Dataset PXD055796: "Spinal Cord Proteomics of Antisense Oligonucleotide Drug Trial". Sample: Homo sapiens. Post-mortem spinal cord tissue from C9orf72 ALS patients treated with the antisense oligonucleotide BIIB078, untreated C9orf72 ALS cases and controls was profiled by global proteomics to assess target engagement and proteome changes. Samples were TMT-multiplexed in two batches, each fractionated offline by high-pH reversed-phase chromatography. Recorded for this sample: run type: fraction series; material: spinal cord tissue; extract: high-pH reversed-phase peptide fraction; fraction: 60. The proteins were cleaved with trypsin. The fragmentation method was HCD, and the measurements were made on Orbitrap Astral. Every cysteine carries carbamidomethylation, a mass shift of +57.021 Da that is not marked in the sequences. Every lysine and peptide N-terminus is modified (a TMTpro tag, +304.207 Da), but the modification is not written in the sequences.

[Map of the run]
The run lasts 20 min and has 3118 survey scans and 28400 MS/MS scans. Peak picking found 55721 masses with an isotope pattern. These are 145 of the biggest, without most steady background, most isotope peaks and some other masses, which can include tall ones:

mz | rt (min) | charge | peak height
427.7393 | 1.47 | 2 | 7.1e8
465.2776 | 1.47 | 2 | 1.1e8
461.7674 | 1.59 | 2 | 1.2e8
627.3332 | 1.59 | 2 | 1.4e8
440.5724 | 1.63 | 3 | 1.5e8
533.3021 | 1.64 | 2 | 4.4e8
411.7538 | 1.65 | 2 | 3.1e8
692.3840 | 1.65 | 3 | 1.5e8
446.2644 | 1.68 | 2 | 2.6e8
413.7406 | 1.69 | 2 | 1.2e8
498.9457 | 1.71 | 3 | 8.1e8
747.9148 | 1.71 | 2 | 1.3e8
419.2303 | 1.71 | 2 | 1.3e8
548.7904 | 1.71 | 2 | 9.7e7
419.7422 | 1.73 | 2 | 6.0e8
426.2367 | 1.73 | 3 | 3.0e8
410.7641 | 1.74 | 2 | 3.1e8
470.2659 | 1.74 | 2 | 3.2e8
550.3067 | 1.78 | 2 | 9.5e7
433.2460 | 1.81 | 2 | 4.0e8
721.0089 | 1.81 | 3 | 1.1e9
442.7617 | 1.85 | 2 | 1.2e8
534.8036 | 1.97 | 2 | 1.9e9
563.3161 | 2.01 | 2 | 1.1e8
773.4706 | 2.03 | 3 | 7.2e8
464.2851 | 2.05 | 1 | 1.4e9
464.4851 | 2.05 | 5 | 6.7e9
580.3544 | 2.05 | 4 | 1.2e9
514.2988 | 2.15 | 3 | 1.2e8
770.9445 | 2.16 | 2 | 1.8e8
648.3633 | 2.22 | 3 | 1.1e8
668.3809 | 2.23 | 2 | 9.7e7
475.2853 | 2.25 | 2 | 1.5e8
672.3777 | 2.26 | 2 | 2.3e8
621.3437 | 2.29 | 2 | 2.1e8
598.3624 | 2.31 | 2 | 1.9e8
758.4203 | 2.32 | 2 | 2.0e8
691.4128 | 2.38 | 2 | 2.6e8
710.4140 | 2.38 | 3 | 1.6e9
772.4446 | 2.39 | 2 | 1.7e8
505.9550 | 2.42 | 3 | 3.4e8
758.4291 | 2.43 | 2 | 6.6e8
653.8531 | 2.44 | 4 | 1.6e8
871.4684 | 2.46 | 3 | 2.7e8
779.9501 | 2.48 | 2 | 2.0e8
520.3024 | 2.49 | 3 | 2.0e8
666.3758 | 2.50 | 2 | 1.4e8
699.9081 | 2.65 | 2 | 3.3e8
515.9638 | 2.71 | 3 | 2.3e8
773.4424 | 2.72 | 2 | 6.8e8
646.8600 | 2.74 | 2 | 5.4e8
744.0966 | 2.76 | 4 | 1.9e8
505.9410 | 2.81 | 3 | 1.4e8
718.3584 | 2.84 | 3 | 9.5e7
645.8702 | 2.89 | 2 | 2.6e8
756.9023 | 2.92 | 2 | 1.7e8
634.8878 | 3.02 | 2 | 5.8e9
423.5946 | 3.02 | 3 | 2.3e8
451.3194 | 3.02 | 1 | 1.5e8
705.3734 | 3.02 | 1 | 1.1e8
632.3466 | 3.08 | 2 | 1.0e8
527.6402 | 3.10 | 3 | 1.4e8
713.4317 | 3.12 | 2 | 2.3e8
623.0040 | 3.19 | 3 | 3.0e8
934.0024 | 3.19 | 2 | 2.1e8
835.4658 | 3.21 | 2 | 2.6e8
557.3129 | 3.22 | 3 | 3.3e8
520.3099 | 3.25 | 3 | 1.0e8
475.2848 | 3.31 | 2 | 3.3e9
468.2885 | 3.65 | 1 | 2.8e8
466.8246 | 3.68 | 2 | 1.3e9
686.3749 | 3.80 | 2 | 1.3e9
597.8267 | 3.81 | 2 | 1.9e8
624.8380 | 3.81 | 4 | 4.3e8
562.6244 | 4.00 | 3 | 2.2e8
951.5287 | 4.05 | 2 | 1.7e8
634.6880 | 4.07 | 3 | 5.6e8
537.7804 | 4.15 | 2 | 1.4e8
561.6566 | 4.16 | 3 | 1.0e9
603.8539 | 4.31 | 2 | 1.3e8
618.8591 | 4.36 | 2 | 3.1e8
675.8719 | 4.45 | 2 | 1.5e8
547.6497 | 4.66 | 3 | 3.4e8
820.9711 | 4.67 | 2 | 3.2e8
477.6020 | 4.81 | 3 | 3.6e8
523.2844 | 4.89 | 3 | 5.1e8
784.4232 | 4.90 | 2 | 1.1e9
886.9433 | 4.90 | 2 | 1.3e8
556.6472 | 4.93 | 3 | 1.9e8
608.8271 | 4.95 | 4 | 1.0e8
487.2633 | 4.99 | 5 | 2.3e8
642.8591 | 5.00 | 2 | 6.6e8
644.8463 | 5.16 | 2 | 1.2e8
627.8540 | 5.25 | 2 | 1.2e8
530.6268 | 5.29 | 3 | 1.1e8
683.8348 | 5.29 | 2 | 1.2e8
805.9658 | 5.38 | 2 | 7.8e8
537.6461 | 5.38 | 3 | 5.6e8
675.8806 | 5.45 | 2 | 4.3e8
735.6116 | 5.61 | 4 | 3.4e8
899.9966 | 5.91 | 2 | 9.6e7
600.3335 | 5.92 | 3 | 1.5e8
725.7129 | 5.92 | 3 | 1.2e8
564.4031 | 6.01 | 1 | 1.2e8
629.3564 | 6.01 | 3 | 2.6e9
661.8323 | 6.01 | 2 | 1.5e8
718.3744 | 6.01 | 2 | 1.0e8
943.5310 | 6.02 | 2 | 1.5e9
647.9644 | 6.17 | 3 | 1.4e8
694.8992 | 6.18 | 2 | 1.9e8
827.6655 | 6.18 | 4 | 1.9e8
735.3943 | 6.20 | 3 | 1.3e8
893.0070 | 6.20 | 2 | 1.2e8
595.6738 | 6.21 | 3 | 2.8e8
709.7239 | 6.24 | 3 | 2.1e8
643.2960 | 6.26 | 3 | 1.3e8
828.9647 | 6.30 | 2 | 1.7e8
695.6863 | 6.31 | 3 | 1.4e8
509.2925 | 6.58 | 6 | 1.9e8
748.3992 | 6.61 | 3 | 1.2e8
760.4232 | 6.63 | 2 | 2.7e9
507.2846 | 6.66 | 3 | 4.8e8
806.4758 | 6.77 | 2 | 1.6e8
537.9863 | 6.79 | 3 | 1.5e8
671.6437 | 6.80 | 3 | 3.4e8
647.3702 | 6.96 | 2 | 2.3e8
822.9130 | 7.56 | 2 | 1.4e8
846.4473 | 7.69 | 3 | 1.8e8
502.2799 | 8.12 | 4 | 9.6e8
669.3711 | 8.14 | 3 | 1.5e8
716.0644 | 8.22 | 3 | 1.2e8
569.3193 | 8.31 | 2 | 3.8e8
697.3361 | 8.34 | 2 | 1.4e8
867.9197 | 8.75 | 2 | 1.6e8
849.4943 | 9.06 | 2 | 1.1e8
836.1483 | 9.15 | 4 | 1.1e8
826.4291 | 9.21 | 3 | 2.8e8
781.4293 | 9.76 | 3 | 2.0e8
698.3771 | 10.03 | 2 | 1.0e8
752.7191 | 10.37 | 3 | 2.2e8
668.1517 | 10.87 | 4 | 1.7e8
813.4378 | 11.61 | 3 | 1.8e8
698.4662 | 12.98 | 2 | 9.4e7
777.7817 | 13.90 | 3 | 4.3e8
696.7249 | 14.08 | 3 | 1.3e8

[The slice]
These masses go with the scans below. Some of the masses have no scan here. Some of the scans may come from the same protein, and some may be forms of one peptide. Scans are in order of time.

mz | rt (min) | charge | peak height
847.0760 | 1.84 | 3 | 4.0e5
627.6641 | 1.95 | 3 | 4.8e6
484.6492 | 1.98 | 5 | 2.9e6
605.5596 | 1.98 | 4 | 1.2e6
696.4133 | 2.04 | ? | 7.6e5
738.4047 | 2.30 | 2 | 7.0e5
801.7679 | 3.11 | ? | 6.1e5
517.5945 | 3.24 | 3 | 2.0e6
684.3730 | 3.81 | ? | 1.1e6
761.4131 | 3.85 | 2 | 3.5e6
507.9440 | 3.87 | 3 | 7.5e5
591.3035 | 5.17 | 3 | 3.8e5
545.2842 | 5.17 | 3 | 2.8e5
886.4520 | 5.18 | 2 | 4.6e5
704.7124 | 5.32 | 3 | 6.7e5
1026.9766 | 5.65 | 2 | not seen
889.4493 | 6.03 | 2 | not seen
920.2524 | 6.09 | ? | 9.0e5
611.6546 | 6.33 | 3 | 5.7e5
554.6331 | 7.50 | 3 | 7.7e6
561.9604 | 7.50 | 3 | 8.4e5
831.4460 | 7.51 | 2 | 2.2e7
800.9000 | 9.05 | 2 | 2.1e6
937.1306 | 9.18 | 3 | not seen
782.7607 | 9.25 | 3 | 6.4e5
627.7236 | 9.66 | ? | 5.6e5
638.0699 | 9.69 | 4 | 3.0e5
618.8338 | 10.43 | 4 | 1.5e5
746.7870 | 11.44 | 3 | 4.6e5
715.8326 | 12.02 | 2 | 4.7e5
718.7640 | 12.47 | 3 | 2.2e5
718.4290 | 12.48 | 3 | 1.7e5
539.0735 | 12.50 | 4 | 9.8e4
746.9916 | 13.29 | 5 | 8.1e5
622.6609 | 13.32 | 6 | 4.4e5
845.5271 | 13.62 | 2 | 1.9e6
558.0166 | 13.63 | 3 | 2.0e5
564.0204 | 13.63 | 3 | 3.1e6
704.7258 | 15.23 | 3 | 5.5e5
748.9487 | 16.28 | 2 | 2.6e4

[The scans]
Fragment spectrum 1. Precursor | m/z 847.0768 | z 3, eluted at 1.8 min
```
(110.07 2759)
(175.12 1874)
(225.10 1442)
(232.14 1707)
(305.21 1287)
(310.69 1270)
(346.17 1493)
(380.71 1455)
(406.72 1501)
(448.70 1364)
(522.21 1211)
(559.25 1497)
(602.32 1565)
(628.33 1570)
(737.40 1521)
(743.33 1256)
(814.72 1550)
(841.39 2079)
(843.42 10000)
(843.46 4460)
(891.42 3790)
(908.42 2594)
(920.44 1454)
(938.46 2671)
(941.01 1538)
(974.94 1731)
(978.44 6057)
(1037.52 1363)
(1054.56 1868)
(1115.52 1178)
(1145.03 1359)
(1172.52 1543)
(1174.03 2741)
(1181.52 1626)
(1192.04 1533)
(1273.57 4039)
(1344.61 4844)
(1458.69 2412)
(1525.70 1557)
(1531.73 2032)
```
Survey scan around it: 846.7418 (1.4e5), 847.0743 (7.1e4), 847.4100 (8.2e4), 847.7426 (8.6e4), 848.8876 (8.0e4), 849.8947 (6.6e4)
Identified fragments: 175.12 [y1]; 232.14 [y2]; 891.42 [y9]; 978.44 [y10]; 1115.52 [y11]; 1172.52 [y12]; 1273.57 [y13]; 1344.61 [y14]; 938.46 [b6]; 1037.52 [b7]; 920.44 [b6-H2O]; 843.42 [b14-H2O++]; 1145.03 [b20-NH3++]; 225.10 [internal HS]; 110.07 [immonium H]; 305.21 [intact tag]
Plausible peptides: {"ELGCSSVRATGHSGGGCISQGR selected as M+2": 0.90}
Source protein: Ketosamine-3-kinase (FN3KRP, Q9HA64)

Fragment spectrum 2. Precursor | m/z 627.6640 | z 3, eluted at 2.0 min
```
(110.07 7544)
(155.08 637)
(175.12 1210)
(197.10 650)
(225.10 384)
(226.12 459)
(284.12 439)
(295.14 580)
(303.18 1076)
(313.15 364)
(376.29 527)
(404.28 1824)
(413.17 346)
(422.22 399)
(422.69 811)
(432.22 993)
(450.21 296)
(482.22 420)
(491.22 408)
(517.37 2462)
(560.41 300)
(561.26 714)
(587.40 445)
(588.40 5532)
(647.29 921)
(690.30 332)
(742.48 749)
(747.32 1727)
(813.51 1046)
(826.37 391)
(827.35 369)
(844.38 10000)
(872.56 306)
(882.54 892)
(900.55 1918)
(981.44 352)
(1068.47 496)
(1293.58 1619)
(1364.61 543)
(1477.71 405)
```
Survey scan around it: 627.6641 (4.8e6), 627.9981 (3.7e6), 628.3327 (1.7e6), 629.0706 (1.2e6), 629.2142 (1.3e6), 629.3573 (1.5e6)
Identified fragments: 175.12 [y1]; 303.18 [y3]; 432.22 [y4]; 561.26 [y5]; 690.30 [y6]; 747.32 [y7]; 844.38 [y8]; 422.69 [y8++]; 981.44 [y9]; 491.22 [y9++]; 1068.47 [y10]; 1293.58 [y13]; 647.29 [y13++]; 1364.61 [y14]; 1477.71 [y15]; 404.28 [b1]; 517.37 [b2]; 588.40 [b3]; 742.48 [b5]; 813.51 [b6]; 900.55 [b7]; 826.37 [y8-H2O]; 827.35 [y8-NH3]; 482.22 [y9-H2O++]; 882.54 [b7-H2O]; 376.29 [a1]; 560.41 [a3]; 872.56 [a7]; 155.08 [internal PG]; 197.10 [internal SH-CO]; 225.10 [internal SH]; 226.12 [internal APG]; 284.12 [internal PGE]; 313.15 [internal PGAS]; 413.17 [internal PGEE]; 450.21 [internal PGASH]; 110.07 [immonium H]
Plausible peptides: {"VLAPGASHPGEEEGAR": 0.99}
Source protein: Rab11 family-interacting protein 5 (RAB11FIP5, Q9BXF6)

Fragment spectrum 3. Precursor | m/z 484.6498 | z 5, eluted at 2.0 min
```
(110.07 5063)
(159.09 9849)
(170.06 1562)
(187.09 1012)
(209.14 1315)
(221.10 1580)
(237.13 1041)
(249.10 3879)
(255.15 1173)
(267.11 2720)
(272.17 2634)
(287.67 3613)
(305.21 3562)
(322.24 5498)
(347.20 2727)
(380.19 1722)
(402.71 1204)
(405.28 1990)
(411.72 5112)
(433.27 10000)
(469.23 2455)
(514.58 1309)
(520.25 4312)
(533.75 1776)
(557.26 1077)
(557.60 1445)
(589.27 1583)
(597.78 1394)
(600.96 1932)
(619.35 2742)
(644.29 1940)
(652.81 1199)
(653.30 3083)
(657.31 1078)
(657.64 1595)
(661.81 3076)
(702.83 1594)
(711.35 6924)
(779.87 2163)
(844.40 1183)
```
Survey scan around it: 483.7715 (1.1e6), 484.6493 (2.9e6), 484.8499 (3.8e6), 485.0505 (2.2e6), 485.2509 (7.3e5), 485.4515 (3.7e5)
Identified fragments: 272.17 [y2]; 347.20 [y5++]; 411.72 [y6++]; 469.23 [y7++]; 533.75 [y8++]; 597.78 [y9++]; 661.81 [y10++]; 711.35 [y11++]; 779.87 [y12++]; 520.25 [y12+++]; 844.40 [y13++]; 600.96 [y14+++]; 433.27 [b1]; 619.35 [b2]; 402.71 [y6-H2O++]; 589.27 [y9-NH3++]; 652.81 [y10-H2O++]; 653.30 [y10-NH3++]; 702.83 [y11-NH3++]; 405.28 [a1]; 209.14 [internal HV-CO]; 237.13 [internal HV]; 249.10 [internal EH-H2O]; 267.11 [internal EH]; 380.19 [internal LEH]; 110.07 [immonium H]; 159.09 [immonium W]; 305.21 [intact tag]
Plausible peptides: {"QWLEHVQQEDEHQRPR": 0.99}
Source protein: Intersectin-1 (ITSN1, Q15811)

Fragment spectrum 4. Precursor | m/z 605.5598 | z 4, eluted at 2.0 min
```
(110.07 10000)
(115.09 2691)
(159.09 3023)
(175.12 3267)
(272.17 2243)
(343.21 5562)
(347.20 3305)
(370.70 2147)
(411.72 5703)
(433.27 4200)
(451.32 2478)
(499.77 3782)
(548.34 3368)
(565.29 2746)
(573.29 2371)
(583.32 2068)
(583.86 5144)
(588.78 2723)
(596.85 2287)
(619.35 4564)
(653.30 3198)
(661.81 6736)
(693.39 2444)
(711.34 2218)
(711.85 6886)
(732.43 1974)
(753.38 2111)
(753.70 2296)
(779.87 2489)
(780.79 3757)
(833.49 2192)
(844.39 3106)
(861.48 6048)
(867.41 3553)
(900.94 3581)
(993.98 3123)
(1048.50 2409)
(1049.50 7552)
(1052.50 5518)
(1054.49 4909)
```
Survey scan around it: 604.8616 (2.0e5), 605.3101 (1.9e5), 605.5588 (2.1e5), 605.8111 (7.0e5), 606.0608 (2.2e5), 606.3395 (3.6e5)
Same neutral mass as scan 3, at another charge and at about the same time. Recurring here: that scan's b2, y2, y5++, y6++, y10++, y11++, y12++ and y13++.
Identified fragments: 175.12 [y1]; 272.17 [y2]; 693.39 [y5]; 347.20 [y5++]; 411.72 [y6++]; 661.81 [y10++]; 711.34 [y11++]; 779.87 [y12++]; 844.39 [y13++]; 900.94 [y14++]; 993.98 [y15++]; 433.27 [b1]; 619.35 [b2]; 732.43 [b3]; 861.48 [b4]; 499.77 [b5++]; 1048.50 [y8-H2O]; 588.78 [y9-H2O++]; 653.30 [y10-NH3++]; 833.49 [a4]; 110.07 [immonium H]; 159.09 [immonium W]
Plausible peptides: {"QWLEHVQQEDEHQRPR": 0.99}
Source protein: Intersectin-1 (ITSN1, Q15811)

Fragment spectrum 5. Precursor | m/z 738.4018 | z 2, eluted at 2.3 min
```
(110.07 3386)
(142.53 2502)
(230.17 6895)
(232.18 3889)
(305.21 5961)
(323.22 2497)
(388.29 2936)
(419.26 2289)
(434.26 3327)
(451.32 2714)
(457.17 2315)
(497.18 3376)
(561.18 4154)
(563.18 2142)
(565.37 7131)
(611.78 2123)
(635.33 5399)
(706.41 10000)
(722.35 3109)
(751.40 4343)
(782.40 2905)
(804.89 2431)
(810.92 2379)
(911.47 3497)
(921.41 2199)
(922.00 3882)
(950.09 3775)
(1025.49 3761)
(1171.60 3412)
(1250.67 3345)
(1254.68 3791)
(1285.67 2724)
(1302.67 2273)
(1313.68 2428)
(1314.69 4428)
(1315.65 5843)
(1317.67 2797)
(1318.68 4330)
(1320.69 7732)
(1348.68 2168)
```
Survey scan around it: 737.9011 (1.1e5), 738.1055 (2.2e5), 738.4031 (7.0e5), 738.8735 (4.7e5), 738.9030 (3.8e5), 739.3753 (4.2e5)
Identified fragments: 451.32 [y1]; 565.37 [y3]; 419.26 [b1]; 635.33 [b3]; 782.40 [b4]; 911.47 [b5]; 1025.49 [b7]
Plausible peptides: {"NSEFEGGK": 0.98}
Source protein: Nuclear pore complex protein Nup88 (NUP88, Q99567)

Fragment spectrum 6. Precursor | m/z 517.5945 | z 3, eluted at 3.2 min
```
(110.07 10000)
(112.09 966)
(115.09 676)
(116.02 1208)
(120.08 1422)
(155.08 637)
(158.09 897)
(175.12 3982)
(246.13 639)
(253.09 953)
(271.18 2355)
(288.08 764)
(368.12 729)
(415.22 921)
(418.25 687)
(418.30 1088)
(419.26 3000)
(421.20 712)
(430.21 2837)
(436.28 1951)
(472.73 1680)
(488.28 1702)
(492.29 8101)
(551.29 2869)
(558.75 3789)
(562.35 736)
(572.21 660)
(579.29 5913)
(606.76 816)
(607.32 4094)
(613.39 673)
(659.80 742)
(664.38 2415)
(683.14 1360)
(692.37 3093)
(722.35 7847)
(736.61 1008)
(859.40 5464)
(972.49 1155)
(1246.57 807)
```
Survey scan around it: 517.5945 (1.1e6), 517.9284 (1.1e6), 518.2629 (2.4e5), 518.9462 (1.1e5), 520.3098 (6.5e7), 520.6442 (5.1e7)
Identified fragments: 175.12 [y1]; 492.29 [y4]; 607.32 [y5]; 722.35 [y6]; 859.40 [y7]; 430.21 [y7++]; 972.49 [y8]; 419.26 [b1]; 579.29 [b2]; 692.37 [b3]; 415.22 [b4++]; 472.73 [b5++]; 558.75 [b7++]; 158.09 [y1-NH3]; 271.18 [y2-NH3]; 421.20 [y7-H2O++]; 551.29 [a2]; 664.38 [a3]; 253.09 [internal HD]; 288.08 [internal DDG]; 368.12 [internal HDD]; 110.07 [immonium H]; 112.09 [immonium R-NH3]; 120.08 [immonium F]
Plausible peptides: {"NCLHDDGFLR": 0.99}
Source protein: Inositol polyphosphate-4-phosphatase type I A (INPP4A, Q96PE3)

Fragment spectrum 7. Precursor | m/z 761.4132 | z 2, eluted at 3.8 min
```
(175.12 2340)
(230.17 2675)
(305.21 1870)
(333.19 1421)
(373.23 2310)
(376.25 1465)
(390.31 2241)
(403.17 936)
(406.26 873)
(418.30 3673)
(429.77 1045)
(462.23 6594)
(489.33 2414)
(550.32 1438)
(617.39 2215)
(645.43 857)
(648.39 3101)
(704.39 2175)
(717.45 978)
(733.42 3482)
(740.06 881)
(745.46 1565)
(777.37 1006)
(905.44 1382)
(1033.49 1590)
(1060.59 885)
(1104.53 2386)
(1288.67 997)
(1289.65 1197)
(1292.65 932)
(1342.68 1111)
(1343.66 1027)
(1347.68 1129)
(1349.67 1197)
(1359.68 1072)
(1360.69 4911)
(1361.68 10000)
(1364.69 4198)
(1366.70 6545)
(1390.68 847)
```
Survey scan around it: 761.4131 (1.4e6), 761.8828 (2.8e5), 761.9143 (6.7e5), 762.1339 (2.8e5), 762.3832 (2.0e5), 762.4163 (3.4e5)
Identified fragments: 175.12 [y1]; 333.19 [y3]; 462.23 [y4]; 777.37 [y7]; 905.44 [y8]; 1033.49 [y9]; 1104.53 [y10]; 418.30 [b1]; 489.33 [b2]; 617.39 [b3]; 745.46 [b4]; 1060.59 [b7]; 390.31 [a1]; 717.45 [a4]; 305.21 [intact tag]
Plausible peptides: {"LAQQISDEASR": 0.99}
Source protein: Ubiquitin carboxyl-terminal hydrolase 9X (USP9X, Q93008)

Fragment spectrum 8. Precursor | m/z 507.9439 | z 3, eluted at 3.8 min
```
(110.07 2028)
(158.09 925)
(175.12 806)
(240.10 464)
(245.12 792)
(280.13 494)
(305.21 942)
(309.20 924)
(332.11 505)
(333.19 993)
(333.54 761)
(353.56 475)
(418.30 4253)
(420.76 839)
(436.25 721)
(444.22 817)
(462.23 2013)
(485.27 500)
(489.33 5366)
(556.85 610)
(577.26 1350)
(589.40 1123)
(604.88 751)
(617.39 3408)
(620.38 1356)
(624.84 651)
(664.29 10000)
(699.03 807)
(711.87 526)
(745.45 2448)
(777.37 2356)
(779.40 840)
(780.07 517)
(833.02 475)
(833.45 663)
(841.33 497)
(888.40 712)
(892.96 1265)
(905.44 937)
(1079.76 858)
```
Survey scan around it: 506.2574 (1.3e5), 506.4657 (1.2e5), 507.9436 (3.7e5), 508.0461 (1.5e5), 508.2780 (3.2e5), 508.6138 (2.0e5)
The same neutral mass as scan 7, at another charge and at about the same time. The peaks in common include scan 7's b2, b3, b4, y1, y3, y4, y7 and y8.
Identified fragments: 175.12 [y1]; 333.19 [y3]; 462.23 [y4]; 577.26 [y5]; 664.29 [y6]; 777.37 [y7]; 905.44 [y8]; 418.30 [b1]; 489.33 [b2]; 617.39 [b3]; 745.45 [b4]; 158.09 [y1-NH3]; 245.12 [y2-NH3]; 444.22 [y4-H2O]; 280.13 [y5-H2O++]; 888.40 [y8-NH3]; 589.40 [a3]; 332.11 [internal SDE]; 305.21 [intact tag]
Plausible peptides: {"LAQQISDEASR": 0.99}
Source protein: Ubiquitin carboxyl-terminal hydrolase 9X (USP9X, Q93008)

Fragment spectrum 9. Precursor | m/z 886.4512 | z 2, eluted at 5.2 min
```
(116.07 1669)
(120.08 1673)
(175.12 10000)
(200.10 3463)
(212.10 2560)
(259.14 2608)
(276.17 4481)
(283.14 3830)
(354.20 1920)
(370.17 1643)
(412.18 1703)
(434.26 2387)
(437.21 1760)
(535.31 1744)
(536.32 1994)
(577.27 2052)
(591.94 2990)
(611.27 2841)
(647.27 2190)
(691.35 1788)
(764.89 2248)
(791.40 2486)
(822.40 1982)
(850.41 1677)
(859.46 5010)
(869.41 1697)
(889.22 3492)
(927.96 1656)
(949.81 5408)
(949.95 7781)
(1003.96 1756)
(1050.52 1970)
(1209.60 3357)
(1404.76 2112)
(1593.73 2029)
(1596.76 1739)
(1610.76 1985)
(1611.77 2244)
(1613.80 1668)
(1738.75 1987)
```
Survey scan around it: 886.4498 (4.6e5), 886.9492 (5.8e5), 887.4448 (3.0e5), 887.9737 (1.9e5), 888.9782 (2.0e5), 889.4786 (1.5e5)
Identified fragments: 175.12 [y1]; 276.17 [y2]; 536.32 [y4]; 1209.60 [y10]; 434.26 [b1]; 691.35 [b3]; 822.40 [b4]; 259.14 [y2-NH3]; 535.31 [a2]; 120.08 [immonium F]
Plausible peptides: {"EEQMSQAQLFTR": 0.99}
Source protein: Acyl-coenzyme A thioesterase THEM4 (THEM4, Q5T1C6)

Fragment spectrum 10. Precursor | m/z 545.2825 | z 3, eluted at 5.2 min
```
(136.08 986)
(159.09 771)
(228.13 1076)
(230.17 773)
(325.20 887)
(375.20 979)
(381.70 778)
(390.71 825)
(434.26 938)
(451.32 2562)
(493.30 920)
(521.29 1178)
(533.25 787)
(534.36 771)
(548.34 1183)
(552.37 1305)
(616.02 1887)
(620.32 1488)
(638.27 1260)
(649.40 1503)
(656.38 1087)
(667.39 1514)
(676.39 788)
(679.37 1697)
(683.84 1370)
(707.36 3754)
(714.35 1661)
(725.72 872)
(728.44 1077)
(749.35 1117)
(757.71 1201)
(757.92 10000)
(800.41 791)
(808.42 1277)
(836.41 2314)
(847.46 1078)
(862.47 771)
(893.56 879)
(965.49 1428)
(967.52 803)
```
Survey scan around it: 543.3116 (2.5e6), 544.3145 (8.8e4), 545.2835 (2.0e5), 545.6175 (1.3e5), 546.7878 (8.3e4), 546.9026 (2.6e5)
Identified fragments: 451.32 [y1]; 552.37 [y2]; 667.39 [y3]; 434.26 [b1]; 521.29 [b2]; 707.36 [b3]; 836.41 [b4]; 534.36 [y2-H2O]; 325.20 [y3-H2O++]; 390.71 [y4-H2O++]; 493.30 [a2]; 679.37 [a3]; 808.42 [a4]; 159.09 [immonium W]
Plausible peptides: {"ESWEMDTK": 0.90}
Source protein: Peptidyl-prolyl cis-trans isomerase FKBP5 (FKBP5, Q13451)

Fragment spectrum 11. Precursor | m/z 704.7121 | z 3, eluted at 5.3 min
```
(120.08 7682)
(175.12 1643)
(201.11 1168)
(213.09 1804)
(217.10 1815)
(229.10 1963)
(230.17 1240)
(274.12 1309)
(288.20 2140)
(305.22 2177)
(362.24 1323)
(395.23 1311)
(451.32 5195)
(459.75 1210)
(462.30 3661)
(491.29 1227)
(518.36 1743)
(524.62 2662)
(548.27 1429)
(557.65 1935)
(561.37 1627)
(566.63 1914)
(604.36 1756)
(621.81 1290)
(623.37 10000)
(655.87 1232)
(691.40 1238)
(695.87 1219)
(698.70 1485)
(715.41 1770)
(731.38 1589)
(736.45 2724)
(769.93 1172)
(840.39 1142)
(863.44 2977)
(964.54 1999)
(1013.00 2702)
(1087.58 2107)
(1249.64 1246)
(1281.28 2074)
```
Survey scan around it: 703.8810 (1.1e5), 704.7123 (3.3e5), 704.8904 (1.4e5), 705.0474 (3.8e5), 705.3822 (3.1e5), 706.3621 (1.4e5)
Identified fragments: 451.32 [y1]; 623.37 [y3]; 736.45 [y4]; 964.54 [y6]; 462.30 [b1]; 561.37 [b2]; 395.23 [b5++]; 459.75 [b6++]; 715.41 [b4-NH3]; 698.70 [parent-H2O+++]; 305.22 [intact tag]
Plausible peptides: {"R(cit)VGNGEETPMIGDK": 0.85, "RVGN(deam)GEETPMIGDK": 0.05}
The doubt is over which residue is modified.
Source protein: Peptidyl-prolyl cis-trans isomerase FKBP5 (FKBP5, Q13451)

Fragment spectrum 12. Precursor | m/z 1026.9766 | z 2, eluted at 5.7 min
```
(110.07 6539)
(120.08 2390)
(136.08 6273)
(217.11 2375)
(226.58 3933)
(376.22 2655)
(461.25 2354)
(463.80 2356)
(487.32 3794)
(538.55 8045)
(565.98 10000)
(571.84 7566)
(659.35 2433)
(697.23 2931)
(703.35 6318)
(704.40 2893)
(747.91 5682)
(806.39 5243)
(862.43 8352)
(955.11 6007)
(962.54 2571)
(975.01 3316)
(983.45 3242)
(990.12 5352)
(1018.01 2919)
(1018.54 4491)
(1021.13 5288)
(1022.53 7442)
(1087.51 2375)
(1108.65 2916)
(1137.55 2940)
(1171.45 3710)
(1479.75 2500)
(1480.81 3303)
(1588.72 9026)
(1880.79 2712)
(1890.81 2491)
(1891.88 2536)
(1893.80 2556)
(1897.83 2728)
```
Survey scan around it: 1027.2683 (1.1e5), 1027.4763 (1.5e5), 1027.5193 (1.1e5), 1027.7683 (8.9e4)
Identified fragments: 461.25 [y5]; 1022.53 [y10]; 1137.55 [y11]; 1588.72 [y15]; 120.08 [immonium F]; 136.08 [immonium Y]
Plausible peptides: {"CCFSGDGEYIVAGSAR": 0.90}
Source protein: Retinoblastoma-binding protein 5 (RBBP5, Q15291)

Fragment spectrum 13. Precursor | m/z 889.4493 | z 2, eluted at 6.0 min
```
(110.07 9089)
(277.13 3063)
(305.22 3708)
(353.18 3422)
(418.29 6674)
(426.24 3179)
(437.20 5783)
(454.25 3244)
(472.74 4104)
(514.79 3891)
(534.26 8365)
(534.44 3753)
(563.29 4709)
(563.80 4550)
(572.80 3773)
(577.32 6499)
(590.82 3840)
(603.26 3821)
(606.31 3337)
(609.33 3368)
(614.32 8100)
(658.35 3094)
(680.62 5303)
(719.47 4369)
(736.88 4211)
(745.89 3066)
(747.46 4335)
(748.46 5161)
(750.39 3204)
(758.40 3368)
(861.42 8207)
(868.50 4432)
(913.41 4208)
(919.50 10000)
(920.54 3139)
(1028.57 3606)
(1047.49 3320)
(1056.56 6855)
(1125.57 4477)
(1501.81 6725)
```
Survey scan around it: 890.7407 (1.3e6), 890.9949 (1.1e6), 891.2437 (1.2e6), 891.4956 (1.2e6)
Identified fragments: 437.20 [y4]; 534.26 [y5]; 747.46 [b4]; 919.50 [b6]; 1056.56 [b7]; 1125.57 [b8-H2O]; 563.29 [b8-H2O++]; 1028.57 [a7]; 353.18 [internal PPSA]; 110.07 [immonium H]; 305.22 [intact tag]
Plausible peptides: {"LSLEGDHSTPPSAY": 0.65}
Source protein: Annexin A2 (ANXA2, P07355) (or a close relative), if the peptide is right

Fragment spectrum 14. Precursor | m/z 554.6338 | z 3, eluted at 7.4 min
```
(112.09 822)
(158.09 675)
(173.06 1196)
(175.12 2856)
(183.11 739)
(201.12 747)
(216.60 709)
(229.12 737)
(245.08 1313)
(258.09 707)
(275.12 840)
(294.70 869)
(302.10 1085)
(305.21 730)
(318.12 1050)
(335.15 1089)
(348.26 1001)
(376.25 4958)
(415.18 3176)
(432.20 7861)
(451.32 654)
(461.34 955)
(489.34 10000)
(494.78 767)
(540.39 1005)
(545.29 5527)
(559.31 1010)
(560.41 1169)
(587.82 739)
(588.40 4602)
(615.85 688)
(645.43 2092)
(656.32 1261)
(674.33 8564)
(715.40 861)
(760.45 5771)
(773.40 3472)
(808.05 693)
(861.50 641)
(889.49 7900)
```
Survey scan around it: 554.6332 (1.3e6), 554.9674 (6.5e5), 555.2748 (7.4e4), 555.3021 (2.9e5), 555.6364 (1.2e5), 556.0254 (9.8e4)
Identified fragments: 175.12 [y1]; 335.15 [y2]; 432.20 [y3]; 216.60 [y3++]; 545.29 [y4]; 674.33 [y5]; 773.40 [y6]; 376.25 [b1]; 489.34 [b2]; 588.40 [b3]; 645.43 [b4]; 760.45 [b5]; 889.49 [b6]; 158.09 [y1-NH3]; 318.12 [y2-NH3]; 415.18 [y3-NH3]; 656.32 [y5-H2O]; 348.26 [a1]; 461.34 [a2]; 560.41 [a3]; 861.50 [a6]; 173.06 [internal GD]; 201.12 [internal EV-CO]; 229.12 [internal EV]; 245.08 [internal DE]; 258.09 [internal PC]; 302.10 [internal GDE]; 112.09 [immonium R-NH3]; 305.21 [intact tag]
Plausible peptides: {"ALVGDEVELPCR": 0.99}
Source protein: Myelin-oligodendrocyte glycoprotein (MOG, Q16653)

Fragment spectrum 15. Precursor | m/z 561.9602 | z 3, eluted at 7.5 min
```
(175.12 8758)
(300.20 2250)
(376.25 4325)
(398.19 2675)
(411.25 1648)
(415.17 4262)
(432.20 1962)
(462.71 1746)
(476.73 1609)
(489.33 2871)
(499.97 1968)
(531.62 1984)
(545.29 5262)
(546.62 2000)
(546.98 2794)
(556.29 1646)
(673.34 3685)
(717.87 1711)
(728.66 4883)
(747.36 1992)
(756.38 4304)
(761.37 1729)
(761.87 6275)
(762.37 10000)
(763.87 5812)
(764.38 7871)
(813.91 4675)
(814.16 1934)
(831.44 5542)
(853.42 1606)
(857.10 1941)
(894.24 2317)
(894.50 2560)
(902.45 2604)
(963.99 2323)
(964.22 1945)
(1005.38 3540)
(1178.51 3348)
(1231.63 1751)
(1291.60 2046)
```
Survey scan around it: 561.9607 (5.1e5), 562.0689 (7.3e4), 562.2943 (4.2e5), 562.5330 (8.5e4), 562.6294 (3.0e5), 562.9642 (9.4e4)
Against scan 14, this peptide measures about 21.98 Da heavier. The peaks in common include that scan's b1, b2, y1, y3 and y4.
Identified fragments: 175.12 [y1]; 432.20 [y3]; 545.29 [y4]; 462.71 [y7++]; 376.25 [b1]; 489.33 [b2]; 415.17 [y3-NH3]; 756.38 [y6-NH3]; 1178.51 [y10-NH3]; 1291.60 [y11-NH3]; 556.29 [parent-NH3+++]
Plausible peptides: {"ALVGDEVELPCR with a sodium ion in place of a proton (+21.982 Da); the site is not settled": 0.90}
Source protein: Myelin-oligodendrocyte glycoprotein (MOG, Q16653)

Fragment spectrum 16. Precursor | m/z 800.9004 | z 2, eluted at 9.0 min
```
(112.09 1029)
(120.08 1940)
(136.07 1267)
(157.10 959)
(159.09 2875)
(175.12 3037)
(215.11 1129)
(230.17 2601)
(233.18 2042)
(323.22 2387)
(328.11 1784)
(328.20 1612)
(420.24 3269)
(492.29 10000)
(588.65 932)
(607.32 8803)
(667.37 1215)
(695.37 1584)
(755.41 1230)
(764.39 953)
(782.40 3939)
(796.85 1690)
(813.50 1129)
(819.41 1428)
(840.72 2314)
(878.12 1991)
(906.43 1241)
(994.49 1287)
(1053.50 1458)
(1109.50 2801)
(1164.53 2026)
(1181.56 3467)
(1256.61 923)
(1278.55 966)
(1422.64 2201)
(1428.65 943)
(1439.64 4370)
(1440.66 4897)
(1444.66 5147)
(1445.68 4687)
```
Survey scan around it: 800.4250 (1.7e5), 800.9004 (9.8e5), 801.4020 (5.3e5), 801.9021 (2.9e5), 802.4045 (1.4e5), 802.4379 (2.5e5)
Identified fragments: 175.12 [y1]; 492.29 [y4]; 607.32 [y5]; 819.41 [y7]; 906.43 [y8]; 1053.50 [y9]; 1181.56 [y10]; 420.24 [b1]; 695.37 [b3]; 782.40 [b4]; 994.49 [b6]; 1109.50 [b7]; 215.11 [y2-NH3]; 328.20 [y3-NH3]; 1164.53 [y10-NH3]; 764.39 [b4-H2O]; 667.37 [a3]; 328.11 [internal PDD]; 112.09 [immonium R-NH3]; 120.08 [immonium F]
Plausible peptides: {"DQFSPDDFLGR": 0.99}
Source protein: Intersectin-1 (ITSN1, Q15811) (or a close relative)

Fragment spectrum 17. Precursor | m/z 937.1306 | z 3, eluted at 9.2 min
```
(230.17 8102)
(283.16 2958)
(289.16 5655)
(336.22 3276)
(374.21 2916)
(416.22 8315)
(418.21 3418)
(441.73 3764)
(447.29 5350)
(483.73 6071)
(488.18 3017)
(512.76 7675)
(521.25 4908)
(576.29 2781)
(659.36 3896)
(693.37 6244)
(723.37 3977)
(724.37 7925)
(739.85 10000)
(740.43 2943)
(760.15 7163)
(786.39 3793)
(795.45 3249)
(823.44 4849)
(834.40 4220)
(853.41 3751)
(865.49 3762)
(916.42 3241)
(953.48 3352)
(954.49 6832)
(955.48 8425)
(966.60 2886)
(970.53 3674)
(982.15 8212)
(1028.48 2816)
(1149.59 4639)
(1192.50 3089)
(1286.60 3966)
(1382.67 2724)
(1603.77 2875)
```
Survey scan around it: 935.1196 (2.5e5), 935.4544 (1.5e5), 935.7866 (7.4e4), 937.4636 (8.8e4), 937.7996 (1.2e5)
Identified fragments: 416.22 [y4]; 953.48 [y10]; 512.76 [y11++]; 739.85 [y15++]; 447.29 [b2]; 723.37 [b4]; 659.36 [b4-CH4SO]
Plausible peptides: {"AAEM(ox)VPDLPSPPMEAPAPASNPSGR": 0.90}
Source protein: TOM1-like protein 2 (TOM1L2, Q6ZVM7)

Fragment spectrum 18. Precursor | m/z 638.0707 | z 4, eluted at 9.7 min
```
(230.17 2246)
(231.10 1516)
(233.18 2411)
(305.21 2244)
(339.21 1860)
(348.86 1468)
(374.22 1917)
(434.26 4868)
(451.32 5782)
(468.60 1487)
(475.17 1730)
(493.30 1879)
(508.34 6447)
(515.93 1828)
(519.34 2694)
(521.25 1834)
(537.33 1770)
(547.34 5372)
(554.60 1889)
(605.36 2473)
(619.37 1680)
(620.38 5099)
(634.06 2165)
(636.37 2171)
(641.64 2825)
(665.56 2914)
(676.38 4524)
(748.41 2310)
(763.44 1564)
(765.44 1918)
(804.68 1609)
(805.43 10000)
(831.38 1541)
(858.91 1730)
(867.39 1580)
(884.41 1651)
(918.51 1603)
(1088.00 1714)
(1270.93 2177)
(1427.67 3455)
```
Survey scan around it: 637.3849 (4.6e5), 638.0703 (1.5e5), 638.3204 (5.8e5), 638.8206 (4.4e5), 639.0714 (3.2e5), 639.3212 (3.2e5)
Identified fragments: none made
Plausible peptides: unidentified

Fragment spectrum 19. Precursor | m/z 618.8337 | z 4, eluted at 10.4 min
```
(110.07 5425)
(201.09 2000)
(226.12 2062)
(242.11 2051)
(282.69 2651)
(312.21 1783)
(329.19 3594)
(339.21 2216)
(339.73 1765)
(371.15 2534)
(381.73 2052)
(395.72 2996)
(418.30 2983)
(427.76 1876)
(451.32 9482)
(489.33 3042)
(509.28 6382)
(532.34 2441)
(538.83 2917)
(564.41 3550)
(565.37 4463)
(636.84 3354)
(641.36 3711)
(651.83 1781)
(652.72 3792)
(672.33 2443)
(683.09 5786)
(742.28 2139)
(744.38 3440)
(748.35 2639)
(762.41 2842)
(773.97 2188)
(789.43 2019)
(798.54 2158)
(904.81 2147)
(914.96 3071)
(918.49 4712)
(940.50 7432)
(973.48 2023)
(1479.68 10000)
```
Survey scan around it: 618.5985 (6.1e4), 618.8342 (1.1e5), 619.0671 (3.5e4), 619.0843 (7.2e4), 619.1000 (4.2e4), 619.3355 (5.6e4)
Identified fragments: 451.32 [y1]; 564.41 [y2]; 489.33 [b2]; 918.49 [b6]
Plausible peptides: {"ALGEDQVAETSAMSDVLK": 0.60}
Source protein: C2 domain-containing protein 2 (C2CD2, Q9Y426), if the peptide is right

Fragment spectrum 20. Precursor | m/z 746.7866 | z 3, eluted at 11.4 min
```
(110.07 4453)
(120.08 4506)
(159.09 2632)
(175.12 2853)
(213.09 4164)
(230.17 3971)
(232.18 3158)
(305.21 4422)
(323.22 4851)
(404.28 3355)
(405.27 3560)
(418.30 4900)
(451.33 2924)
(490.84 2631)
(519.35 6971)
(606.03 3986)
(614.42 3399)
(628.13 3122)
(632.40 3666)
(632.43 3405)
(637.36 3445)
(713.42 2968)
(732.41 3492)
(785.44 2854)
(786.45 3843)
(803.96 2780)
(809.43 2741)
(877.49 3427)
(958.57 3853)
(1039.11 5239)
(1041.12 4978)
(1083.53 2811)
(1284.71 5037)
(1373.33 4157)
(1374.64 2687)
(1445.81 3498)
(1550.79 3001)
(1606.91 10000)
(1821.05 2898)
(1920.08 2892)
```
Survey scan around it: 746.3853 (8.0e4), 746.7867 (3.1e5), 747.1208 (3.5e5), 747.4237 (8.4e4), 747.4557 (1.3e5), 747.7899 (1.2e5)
Identified fragments: none made
Plausible peptides: no confident match

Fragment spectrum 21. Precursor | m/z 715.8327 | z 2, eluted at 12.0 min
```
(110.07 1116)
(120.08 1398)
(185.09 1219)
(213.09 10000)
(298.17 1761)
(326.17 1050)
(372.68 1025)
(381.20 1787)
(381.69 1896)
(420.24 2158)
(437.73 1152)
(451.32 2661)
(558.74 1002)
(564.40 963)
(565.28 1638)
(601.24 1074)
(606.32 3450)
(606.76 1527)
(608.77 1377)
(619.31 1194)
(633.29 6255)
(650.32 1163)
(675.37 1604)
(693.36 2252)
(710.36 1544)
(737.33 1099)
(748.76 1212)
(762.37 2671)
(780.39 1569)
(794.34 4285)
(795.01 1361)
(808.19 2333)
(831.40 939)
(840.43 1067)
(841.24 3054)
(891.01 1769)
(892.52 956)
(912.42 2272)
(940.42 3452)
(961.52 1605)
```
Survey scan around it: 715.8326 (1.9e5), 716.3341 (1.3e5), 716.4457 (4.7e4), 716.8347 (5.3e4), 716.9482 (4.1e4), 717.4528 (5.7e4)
Identified fragments: 420.24 [b1]; 606.32 [b2]; 693.36 [b3]; 780.39 [b4]; 940.42 [b5]; 762.37 [b4-H2O]; 912.42 [a5]; 326.17 [internal PDI]; 120.08 [immonium F]
Plausible peptides: {"DWSSCPDIF": 0.98}
Source protein: Oxysterol-binding protein 1 (OSBP, P22059)

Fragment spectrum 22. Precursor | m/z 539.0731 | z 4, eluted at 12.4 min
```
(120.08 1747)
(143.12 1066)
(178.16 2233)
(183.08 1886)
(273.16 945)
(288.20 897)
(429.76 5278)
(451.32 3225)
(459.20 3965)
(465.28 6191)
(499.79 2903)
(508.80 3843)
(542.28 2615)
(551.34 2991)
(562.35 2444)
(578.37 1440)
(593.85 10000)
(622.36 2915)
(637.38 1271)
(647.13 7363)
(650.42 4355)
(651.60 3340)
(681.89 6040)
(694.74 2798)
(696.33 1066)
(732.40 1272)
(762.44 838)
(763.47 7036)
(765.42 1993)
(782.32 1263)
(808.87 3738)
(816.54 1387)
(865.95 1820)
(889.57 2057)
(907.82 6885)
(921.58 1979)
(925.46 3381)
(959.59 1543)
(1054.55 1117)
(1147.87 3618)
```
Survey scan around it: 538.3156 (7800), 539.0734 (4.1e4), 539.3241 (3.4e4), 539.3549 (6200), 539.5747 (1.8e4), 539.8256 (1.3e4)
Identified fragments: 451.32 [y1]; 650.42 [y3]; 429.76 [b5++]; 465.28 [b6++]; 508.80 [b7++]; 593.85 [b9++]; 622.36 [b10++]; 562.35 [y2-NH3]; 499.79 [b7-H2O++]; 120.08 [immonium F]
Plausible peptides: {"VHLFGASLGGFLAQK": 0.99}
Source protein: Maspardin (SPG21, Q9NZD8)

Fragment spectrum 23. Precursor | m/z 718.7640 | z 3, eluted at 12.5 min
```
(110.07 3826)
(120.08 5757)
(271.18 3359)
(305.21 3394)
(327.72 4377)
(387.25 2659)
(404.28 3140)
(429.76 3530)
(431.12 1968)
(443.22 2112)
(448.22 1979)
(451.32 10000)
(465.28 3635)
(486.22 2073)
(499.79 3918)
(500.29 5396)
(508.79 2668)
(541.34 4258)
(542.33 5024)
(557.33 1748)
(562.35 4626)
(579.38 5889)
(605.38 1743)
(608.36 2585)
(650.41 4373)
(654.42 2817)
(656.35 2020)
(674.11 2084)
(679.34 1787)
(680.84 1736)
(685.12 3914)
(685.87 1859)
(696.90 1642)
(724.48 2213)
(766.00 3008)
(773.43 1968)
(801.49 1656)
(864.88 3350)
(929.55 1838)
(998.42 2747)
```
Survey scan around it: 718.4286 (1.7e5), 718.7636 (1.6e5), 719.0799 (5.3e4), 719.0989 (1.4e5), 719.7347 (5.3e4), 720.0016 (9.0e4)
Identified fragments: 451.32 [y1]; 579.38 [y2]; 650.41 [y3]; 404.28 [b1]; 541.34 [b2]; 271.18 [b2++]; 654.42 [b3]; 327.72 [b3++]; 801.49 [b4]; 429.76 [b5++]; 929.55 [b6]; 465.28 [b6++]; 508.79 [b7++]; 562.35 [y2-NH3]; 499.79 [b7-H2O++]; 110.07 [immonium H]; 120.08 [immonium F]; 305.21 [intact tag]; 500.29 [b7-H2O++ 13C]
Plausible peptides: {"VHLFGASLGGFLAQK selected as M+1": 0.99}
Source protein: Maspardin (SPG21, Q9NZD8)

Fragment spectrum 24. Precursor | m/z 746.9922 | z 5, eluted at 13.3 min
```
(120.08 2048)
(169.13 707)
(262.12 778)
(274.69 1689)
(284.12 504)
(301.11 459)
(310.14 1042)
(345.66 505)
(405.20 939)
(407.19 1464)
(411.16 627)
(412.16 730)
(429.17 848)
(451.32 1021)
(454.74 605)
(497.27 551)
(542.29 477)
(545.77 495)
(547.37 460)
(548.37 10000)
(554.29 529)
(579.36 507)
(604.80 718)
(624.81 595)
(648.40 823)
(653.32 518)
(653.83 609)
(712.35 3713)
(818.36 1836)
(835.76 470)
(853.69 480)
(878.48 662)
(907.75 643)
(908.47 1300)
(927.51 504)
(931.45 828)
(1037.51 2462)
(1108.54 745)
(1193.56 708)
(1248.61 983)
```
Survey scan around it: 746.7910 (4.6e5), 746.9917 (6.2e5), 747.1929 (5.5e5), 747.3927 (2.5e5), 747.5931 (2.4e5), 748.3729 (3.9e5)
Identified fragments: 451.32 [y1]; 548.37 [y2]; 274.69 [y2++]; 878.48 [y13++]; 712.35 [b3]; 908.47 [b5]; 1037.51 [b6]; 1108.54 [b7]; 262.12 [internal FN]; 284.12 [internal PGE]; 310.14 [internal PPD]; 407.19 [internal PPPD]; 120.08 [immonium F]
Plausible peptides: {"EYDPVEARQGQ(deam)DAIPPPDPGEQIFNLPK selected as M+1": 0.25, "EYDPVEARQ(deam)GQDAIPPPDPGEQIFNLPK selected as M+1": 0.25, "EYDPVEARQGQDAIPPPDPGEQIFNLPK selected as M+2": 0.15, "EYDPVEARQGQDAIPPPDPGEQIFN(deam)LPK selected as M+1": 0.15}
A deamidated peptide is hard to tell from a heavier isotope of the unmodified one.
Source protein: Microtubule-associated protein RP/EB family member 2 (MAPRE2, Q15555), if the peptide is right

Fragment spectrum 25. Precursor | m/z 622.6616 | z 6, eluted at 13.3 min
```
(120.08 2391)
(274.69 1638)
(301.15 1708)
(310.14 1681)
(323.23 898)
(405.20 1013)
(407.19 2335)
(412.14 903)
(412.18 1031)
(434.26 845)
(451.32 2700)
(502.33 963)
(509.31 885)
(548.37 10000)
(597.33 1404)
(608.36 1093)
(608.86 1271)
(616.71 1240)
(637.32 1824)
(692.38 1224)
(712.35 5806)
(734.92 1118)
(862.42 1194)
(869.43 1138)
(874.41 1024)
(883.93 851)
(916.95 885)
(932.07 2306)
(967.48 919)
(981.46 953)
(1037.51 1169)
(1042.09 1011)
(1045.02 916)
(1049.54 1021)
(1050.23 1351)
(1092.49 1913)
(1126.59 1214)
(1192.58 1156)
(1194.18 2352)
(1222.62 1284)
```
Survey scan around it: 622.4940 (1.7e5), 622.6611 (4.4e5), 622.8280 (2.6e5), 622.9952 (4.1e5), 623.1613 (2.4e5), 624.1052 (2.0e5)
Identified fragments: 451.32 [y1]; 548.37 [y2]; 274.69 [y2++]; 434.26 [b1]; 597.33 [b2]; 712.35 [b3]; 1037.51 [b6]; 310.14 [internal PPD]; 407.19 [internal PPPD]; 412.18 [internal PGEQ]; 120.08 [immonium F]
Plausible peptides: {"EYDPVEARQGQDAIPPPDPGEQIFN(deam)LPK selected as M+1": 0.20, "EYDPVEARQGQDAIPPPDPGEQIFNLPK selected as M+2": 0.15, "EYDPVEARQ(deam)GQDAIPPPDPGEQIFNLPK selected as M+1": 0.10, "EYDPVEARQGQ(deam)DAIPPPDPGEQIFNLPK selected as M+1": 0.10}
A deamidated peptide is hard to tell from a heavier isotope of the unmodified one.
Source protein: Microtubule-associated protein RP/EB family member 2 (MAPRE2, Q15555), if the peptide is right

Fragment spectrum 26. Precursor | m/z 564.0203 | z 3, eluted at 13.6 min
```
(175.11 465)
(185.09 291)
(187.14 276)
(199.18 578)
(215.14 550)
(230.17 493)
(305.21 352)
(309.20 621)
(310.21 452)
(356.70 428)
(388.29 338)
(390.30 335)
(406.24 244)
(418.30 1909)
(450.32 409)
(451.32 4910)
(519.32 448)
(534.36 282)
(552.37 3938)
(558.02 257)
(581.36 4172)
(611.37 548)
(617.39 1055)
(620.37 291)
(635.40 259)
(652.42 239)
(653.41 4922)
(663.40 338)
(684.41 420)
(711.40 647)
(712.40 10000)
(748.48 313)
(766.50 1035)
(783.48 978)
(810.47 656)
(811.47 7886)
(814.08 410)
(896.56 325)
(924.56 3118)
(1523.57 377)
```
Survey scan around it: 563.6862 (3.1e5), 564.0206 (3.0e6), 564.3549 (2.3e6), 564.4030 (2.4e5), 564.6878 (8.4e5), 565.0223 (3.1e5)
Identified fragments: 451.32 [y1]; 552.37 [y2]; 653.41 [y3]; 766.50 [y4]; 418.30 [b1]; 581.36 [b2]; 712.40 [b3]; 811.47 [b4]; 924.56 [b5]; 534.36 [y2-H2O]; 635.40 [y3-H2O]; 748.48 [y4-H2O]; 390.30 [a1]; 684.41 [a3]; 783.48 [a4]; 896.56 [a5]; 558.02 [parent-H2O+++]; 187.14 [internal IT-CO]; 215.14 [internal IT]; 305.21 [intact tag]
Plausible peptides: {"LYMVLITTK": 0.99}
Source protein: Coatomer subunit delta (ARCN1, P48444)

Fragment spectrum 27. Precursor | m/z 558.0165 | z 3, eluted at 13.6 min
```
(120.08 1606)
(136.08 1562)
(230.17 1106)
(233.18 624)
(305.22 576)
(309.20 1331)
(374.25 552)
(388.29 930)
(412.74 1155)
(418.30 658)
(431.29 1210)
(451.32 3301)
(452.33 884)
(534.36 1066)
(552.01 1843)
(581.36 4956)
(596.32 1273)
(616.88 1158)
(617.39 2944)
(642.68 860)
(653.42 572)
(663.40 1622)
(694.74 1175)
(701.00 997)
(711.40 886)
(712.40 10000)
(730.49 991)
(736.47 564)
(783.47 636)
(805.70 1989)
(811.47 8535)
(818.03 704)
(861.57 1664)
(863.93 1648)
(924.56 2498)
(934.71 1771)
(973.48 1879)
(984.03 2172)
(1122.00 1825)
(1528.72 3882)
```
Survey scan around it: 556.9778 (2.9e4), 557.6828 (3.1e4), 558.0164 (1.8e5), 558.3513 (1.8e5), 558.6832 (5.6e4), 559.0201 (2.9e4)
Compared with scan 26, the neutral mass is about 18.01 Da lighter. Recurring here: that scan's b1, b2, b3, b4, b5 and y1. Moved by the same mass: that scan's y2 to 534.36.
Identified fragments: 451.32 [y1]; 534.36 [y2]; 861.57 [y5]; 431.29 [y5++]; 418.30 [b1]; 581.36 [b2]; 712.40 [b3]; 811.47 [b4]; 924.56 [b5]; 617.39 [y3-H2O]; 309.20 [y3-H2O++]; 730.49 [y4-H2O]; 783.47 [a4]; 552.01 [parent-H2O+++]; 136.08 [immonium Y]
Plausible peptides: {"LYMVLITT(-h2o)K": 0.80, "LYMVLIT(-h2o)TK": 0.10}
The doubt is over which residue is modified.
Source protein: Coatomer subunit delta (ARCN1, P48444)

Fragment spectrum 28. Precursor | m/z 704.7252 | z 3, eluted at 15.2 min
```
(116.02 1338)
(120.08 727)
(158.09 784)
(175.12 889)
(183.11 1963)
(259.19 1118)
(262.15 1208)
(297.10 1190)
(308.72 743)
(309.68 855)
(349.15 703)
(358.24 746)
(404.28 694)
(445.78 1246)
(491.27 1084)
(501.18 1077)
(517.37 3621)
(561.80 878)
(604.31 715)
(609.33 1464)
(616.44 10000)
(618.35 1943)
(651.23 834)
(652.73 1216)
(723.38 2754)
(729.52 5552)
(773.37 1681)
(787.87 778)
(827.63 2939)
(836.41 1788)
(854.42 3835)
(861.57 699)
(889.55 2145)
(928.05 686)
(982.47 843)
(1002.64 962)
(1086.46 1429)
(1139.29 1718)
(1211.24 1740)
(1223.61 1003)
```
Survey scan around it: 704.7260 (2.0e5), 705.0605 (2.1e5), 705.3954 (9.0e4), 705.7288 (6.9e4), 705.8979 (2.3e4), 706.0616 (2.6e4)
Identified fragments: 175.12 [y1]; 262.15 [y2]; 609.33 [y5]; 723.38 [y6]; 854.42 [y7]; 982.47 [y8]; 1223.61 [y10]; 404.28 [b1]; 517.37 [b2]; 616.44 [b3]; 729.52 [b4]; 889.55 [b5]; 1002.64 [b6]; 158.09 [y1-NH3]; 836.41 [y7-H2O]; 349.15 [internal NSF]; 120.08 [immonium F]
Plausible peptides: {"VLVLCLQQMNSFLSR": 0.99}
Source protein: Exocyst complex component 3 (EXOC3, O60645)

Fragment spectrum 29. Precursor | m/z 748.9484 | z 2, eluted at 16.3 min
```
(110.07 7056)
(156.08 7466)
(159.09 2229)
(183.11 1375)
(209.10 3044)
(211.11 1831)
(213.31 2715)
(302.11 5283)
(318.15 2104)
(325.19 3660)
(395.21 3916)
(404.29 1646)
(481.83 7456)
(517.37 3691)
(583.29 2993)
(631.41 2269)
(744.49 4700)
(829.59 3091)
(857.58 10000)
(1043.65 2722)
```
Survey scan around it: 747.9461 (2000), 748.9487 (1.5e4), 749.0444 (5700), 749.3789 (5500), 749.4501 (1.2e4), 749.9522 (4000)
Identified fragments: 156.08 [y1]; 517.37 [b2]; 631.41 [b3]; 744.49 [b4]; 857.58 [b5]; 1043.65 [b6]; 209.10 [y2-H2O]; 110.07 [immonium H]; 159.09 [immonium W]
Plausible peptides: {"VLNLLWNLAH": 0.99}
Source protein: Ubiquitin carboxyl-terminal hydrolase 9X (USP9X, Q93008)

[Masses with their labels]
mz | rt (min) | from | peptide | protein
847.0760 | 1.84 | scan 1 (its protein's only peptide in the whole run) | ELGCSSVRATGHSGGGCISQGR selected as M+2 | FN3KRP (rests on one peptide)
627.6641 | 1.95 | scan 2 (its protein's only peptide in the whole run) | VLAPGASHPGEEEGAR | RAB11FIP5 (rests on one peptide)
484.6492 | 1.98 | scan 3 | QWLEHVQQEDEHQRPR | ITSN1
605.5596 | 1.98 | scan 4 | QWLEHVQQEDEHQRPR | ITSN1
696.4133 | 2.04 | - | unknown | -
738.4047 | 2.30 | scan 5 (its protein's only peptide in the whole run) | NSEFEGGK | NUP88 (rests on one peptide)
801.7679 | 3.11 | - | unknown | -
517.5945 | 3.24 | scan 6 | NCLHDDGFLR | INPP4A
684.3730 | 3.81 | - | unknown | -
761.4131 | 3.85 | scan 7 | LAQQISDEASR | USP9X
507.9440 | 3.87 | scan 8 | LAQQISDEASR | USP9X
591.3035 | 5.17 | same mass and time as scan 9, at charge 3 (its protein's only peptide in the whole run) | EEQMSQAQLFTR | THEM4 (rests on one peptide)
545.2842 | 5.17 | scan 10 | ESWEMDTK | FKBP5
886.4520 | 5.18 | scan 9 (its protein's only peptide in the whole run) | EEQMSQAQLFTR | THEM4 (rests on one peptide)
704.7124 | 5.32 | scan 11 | R(cit)VGNGEETPMIGDK (site uncertain) | FKBP5
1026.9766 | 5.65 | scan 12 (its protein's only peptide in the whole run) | CCFSGDGEYIVAGSAR | RBBP5 (rests on one peptide)
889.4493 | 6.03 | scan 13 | LSLEGDHSTPPSAY (uncertain) | ANXA2 (or a close relative), if the peptide is right
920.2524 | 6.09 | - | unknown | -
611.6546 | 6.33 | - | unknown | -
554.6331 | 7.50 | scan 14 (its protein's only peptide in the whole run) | ALVGDEVELPCR | MOG (rests on one peptide)
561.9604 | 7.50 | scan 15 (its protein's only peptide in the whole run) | ALVGDEVELPCR, carrying a sodium ion in place of a proton (+21.982 Da) at an undetermined site | MOG (rests on one peptide)
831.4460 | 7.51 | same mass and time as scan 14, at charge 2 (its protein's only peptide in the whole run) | ALVGDEVELPCR | MOG (rests on one peptide)
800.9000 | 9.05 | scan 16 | DQFSPDDFLGR | ITSN1 (or a close relative)
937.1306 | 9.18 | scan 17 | AAEM(ox)VPDLPSPPMEAPAPASNPSGR | TOM1L2
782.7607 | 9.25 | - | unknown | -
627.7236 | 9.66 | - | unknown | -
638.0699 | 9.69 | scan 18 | unknown | -
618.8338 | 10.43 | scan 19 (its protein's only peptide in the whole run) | ALGEDQVAETSAMSDVLK (uncertain) | C2CD2, if the peptide is right (rests on one peptide)
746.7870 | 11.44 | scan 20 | unknown | -
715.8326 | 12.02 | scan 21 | DWSSCPDIF | OSBP
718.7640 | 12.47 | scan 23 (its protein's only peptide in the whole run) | VHLFGASLGGFLAQK selected as M+1 | SPG21 (rests on one peptide)
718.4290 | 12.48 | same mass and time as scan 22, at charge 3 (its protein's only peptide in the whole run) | VHLFGASLGGFLAQK | SPG21 (rests on one peptide)
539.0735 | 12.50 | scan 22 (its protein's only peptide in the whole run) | VHLFGASLGGFLAQK | SPG21 (rests on one peptide)
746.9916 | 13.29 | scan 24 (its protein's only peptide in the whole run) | EYDPVEARQGQ(deam)DAIPPPDPGEQIFNLPK selected as M+1 (only a guess) | MAPRE2, if the peptide is right (rests on one peptide)
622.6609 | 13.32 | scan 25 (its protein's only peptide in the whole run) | EYDPVEARQGQDAIPPPDPGEQIFN(deam)LPK selected as M+1 (only a guess) | MAPRE2, if the peptide is right (rests on one peptide)
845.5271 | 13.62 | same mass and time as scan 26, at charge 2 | LYMVLITTK | ARCN1
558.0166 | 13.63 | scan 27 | LYMVLITT(-h2o)K (site uncertain) | ARCN1
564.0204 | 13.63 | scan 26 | LYMVLITTK | ARCN1
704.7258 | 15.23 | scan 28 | VLVLCLQQMNSFLSR | EXOC3
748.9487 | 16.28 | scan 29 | VLNLLWNLAH | USP9X

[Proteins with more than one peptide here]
- Scans 3, 4 and 16: 2 peptides of Intersectin-1 (ITSN1, Q15811). These scans cover residues 659-674 and 1667-1677 of its 1721 residues. 1 of the peptides could also come from a close relative.
- Scans 7, 8 and 29: 2 peptides of Ubiquitin carboxyl-terminal hydrolase 9X (USP9X, Q93008). These scans cover residues 507-516 and 1221-1231 of its 2554 residues.
- Scans 10 and 11: 2 peptides of Peptidyl-prolyl cis-trans isomerase FKBP5 (FKBP5, Q13451). These scans cover residues 39-52 and 255-262 of its 457 residues.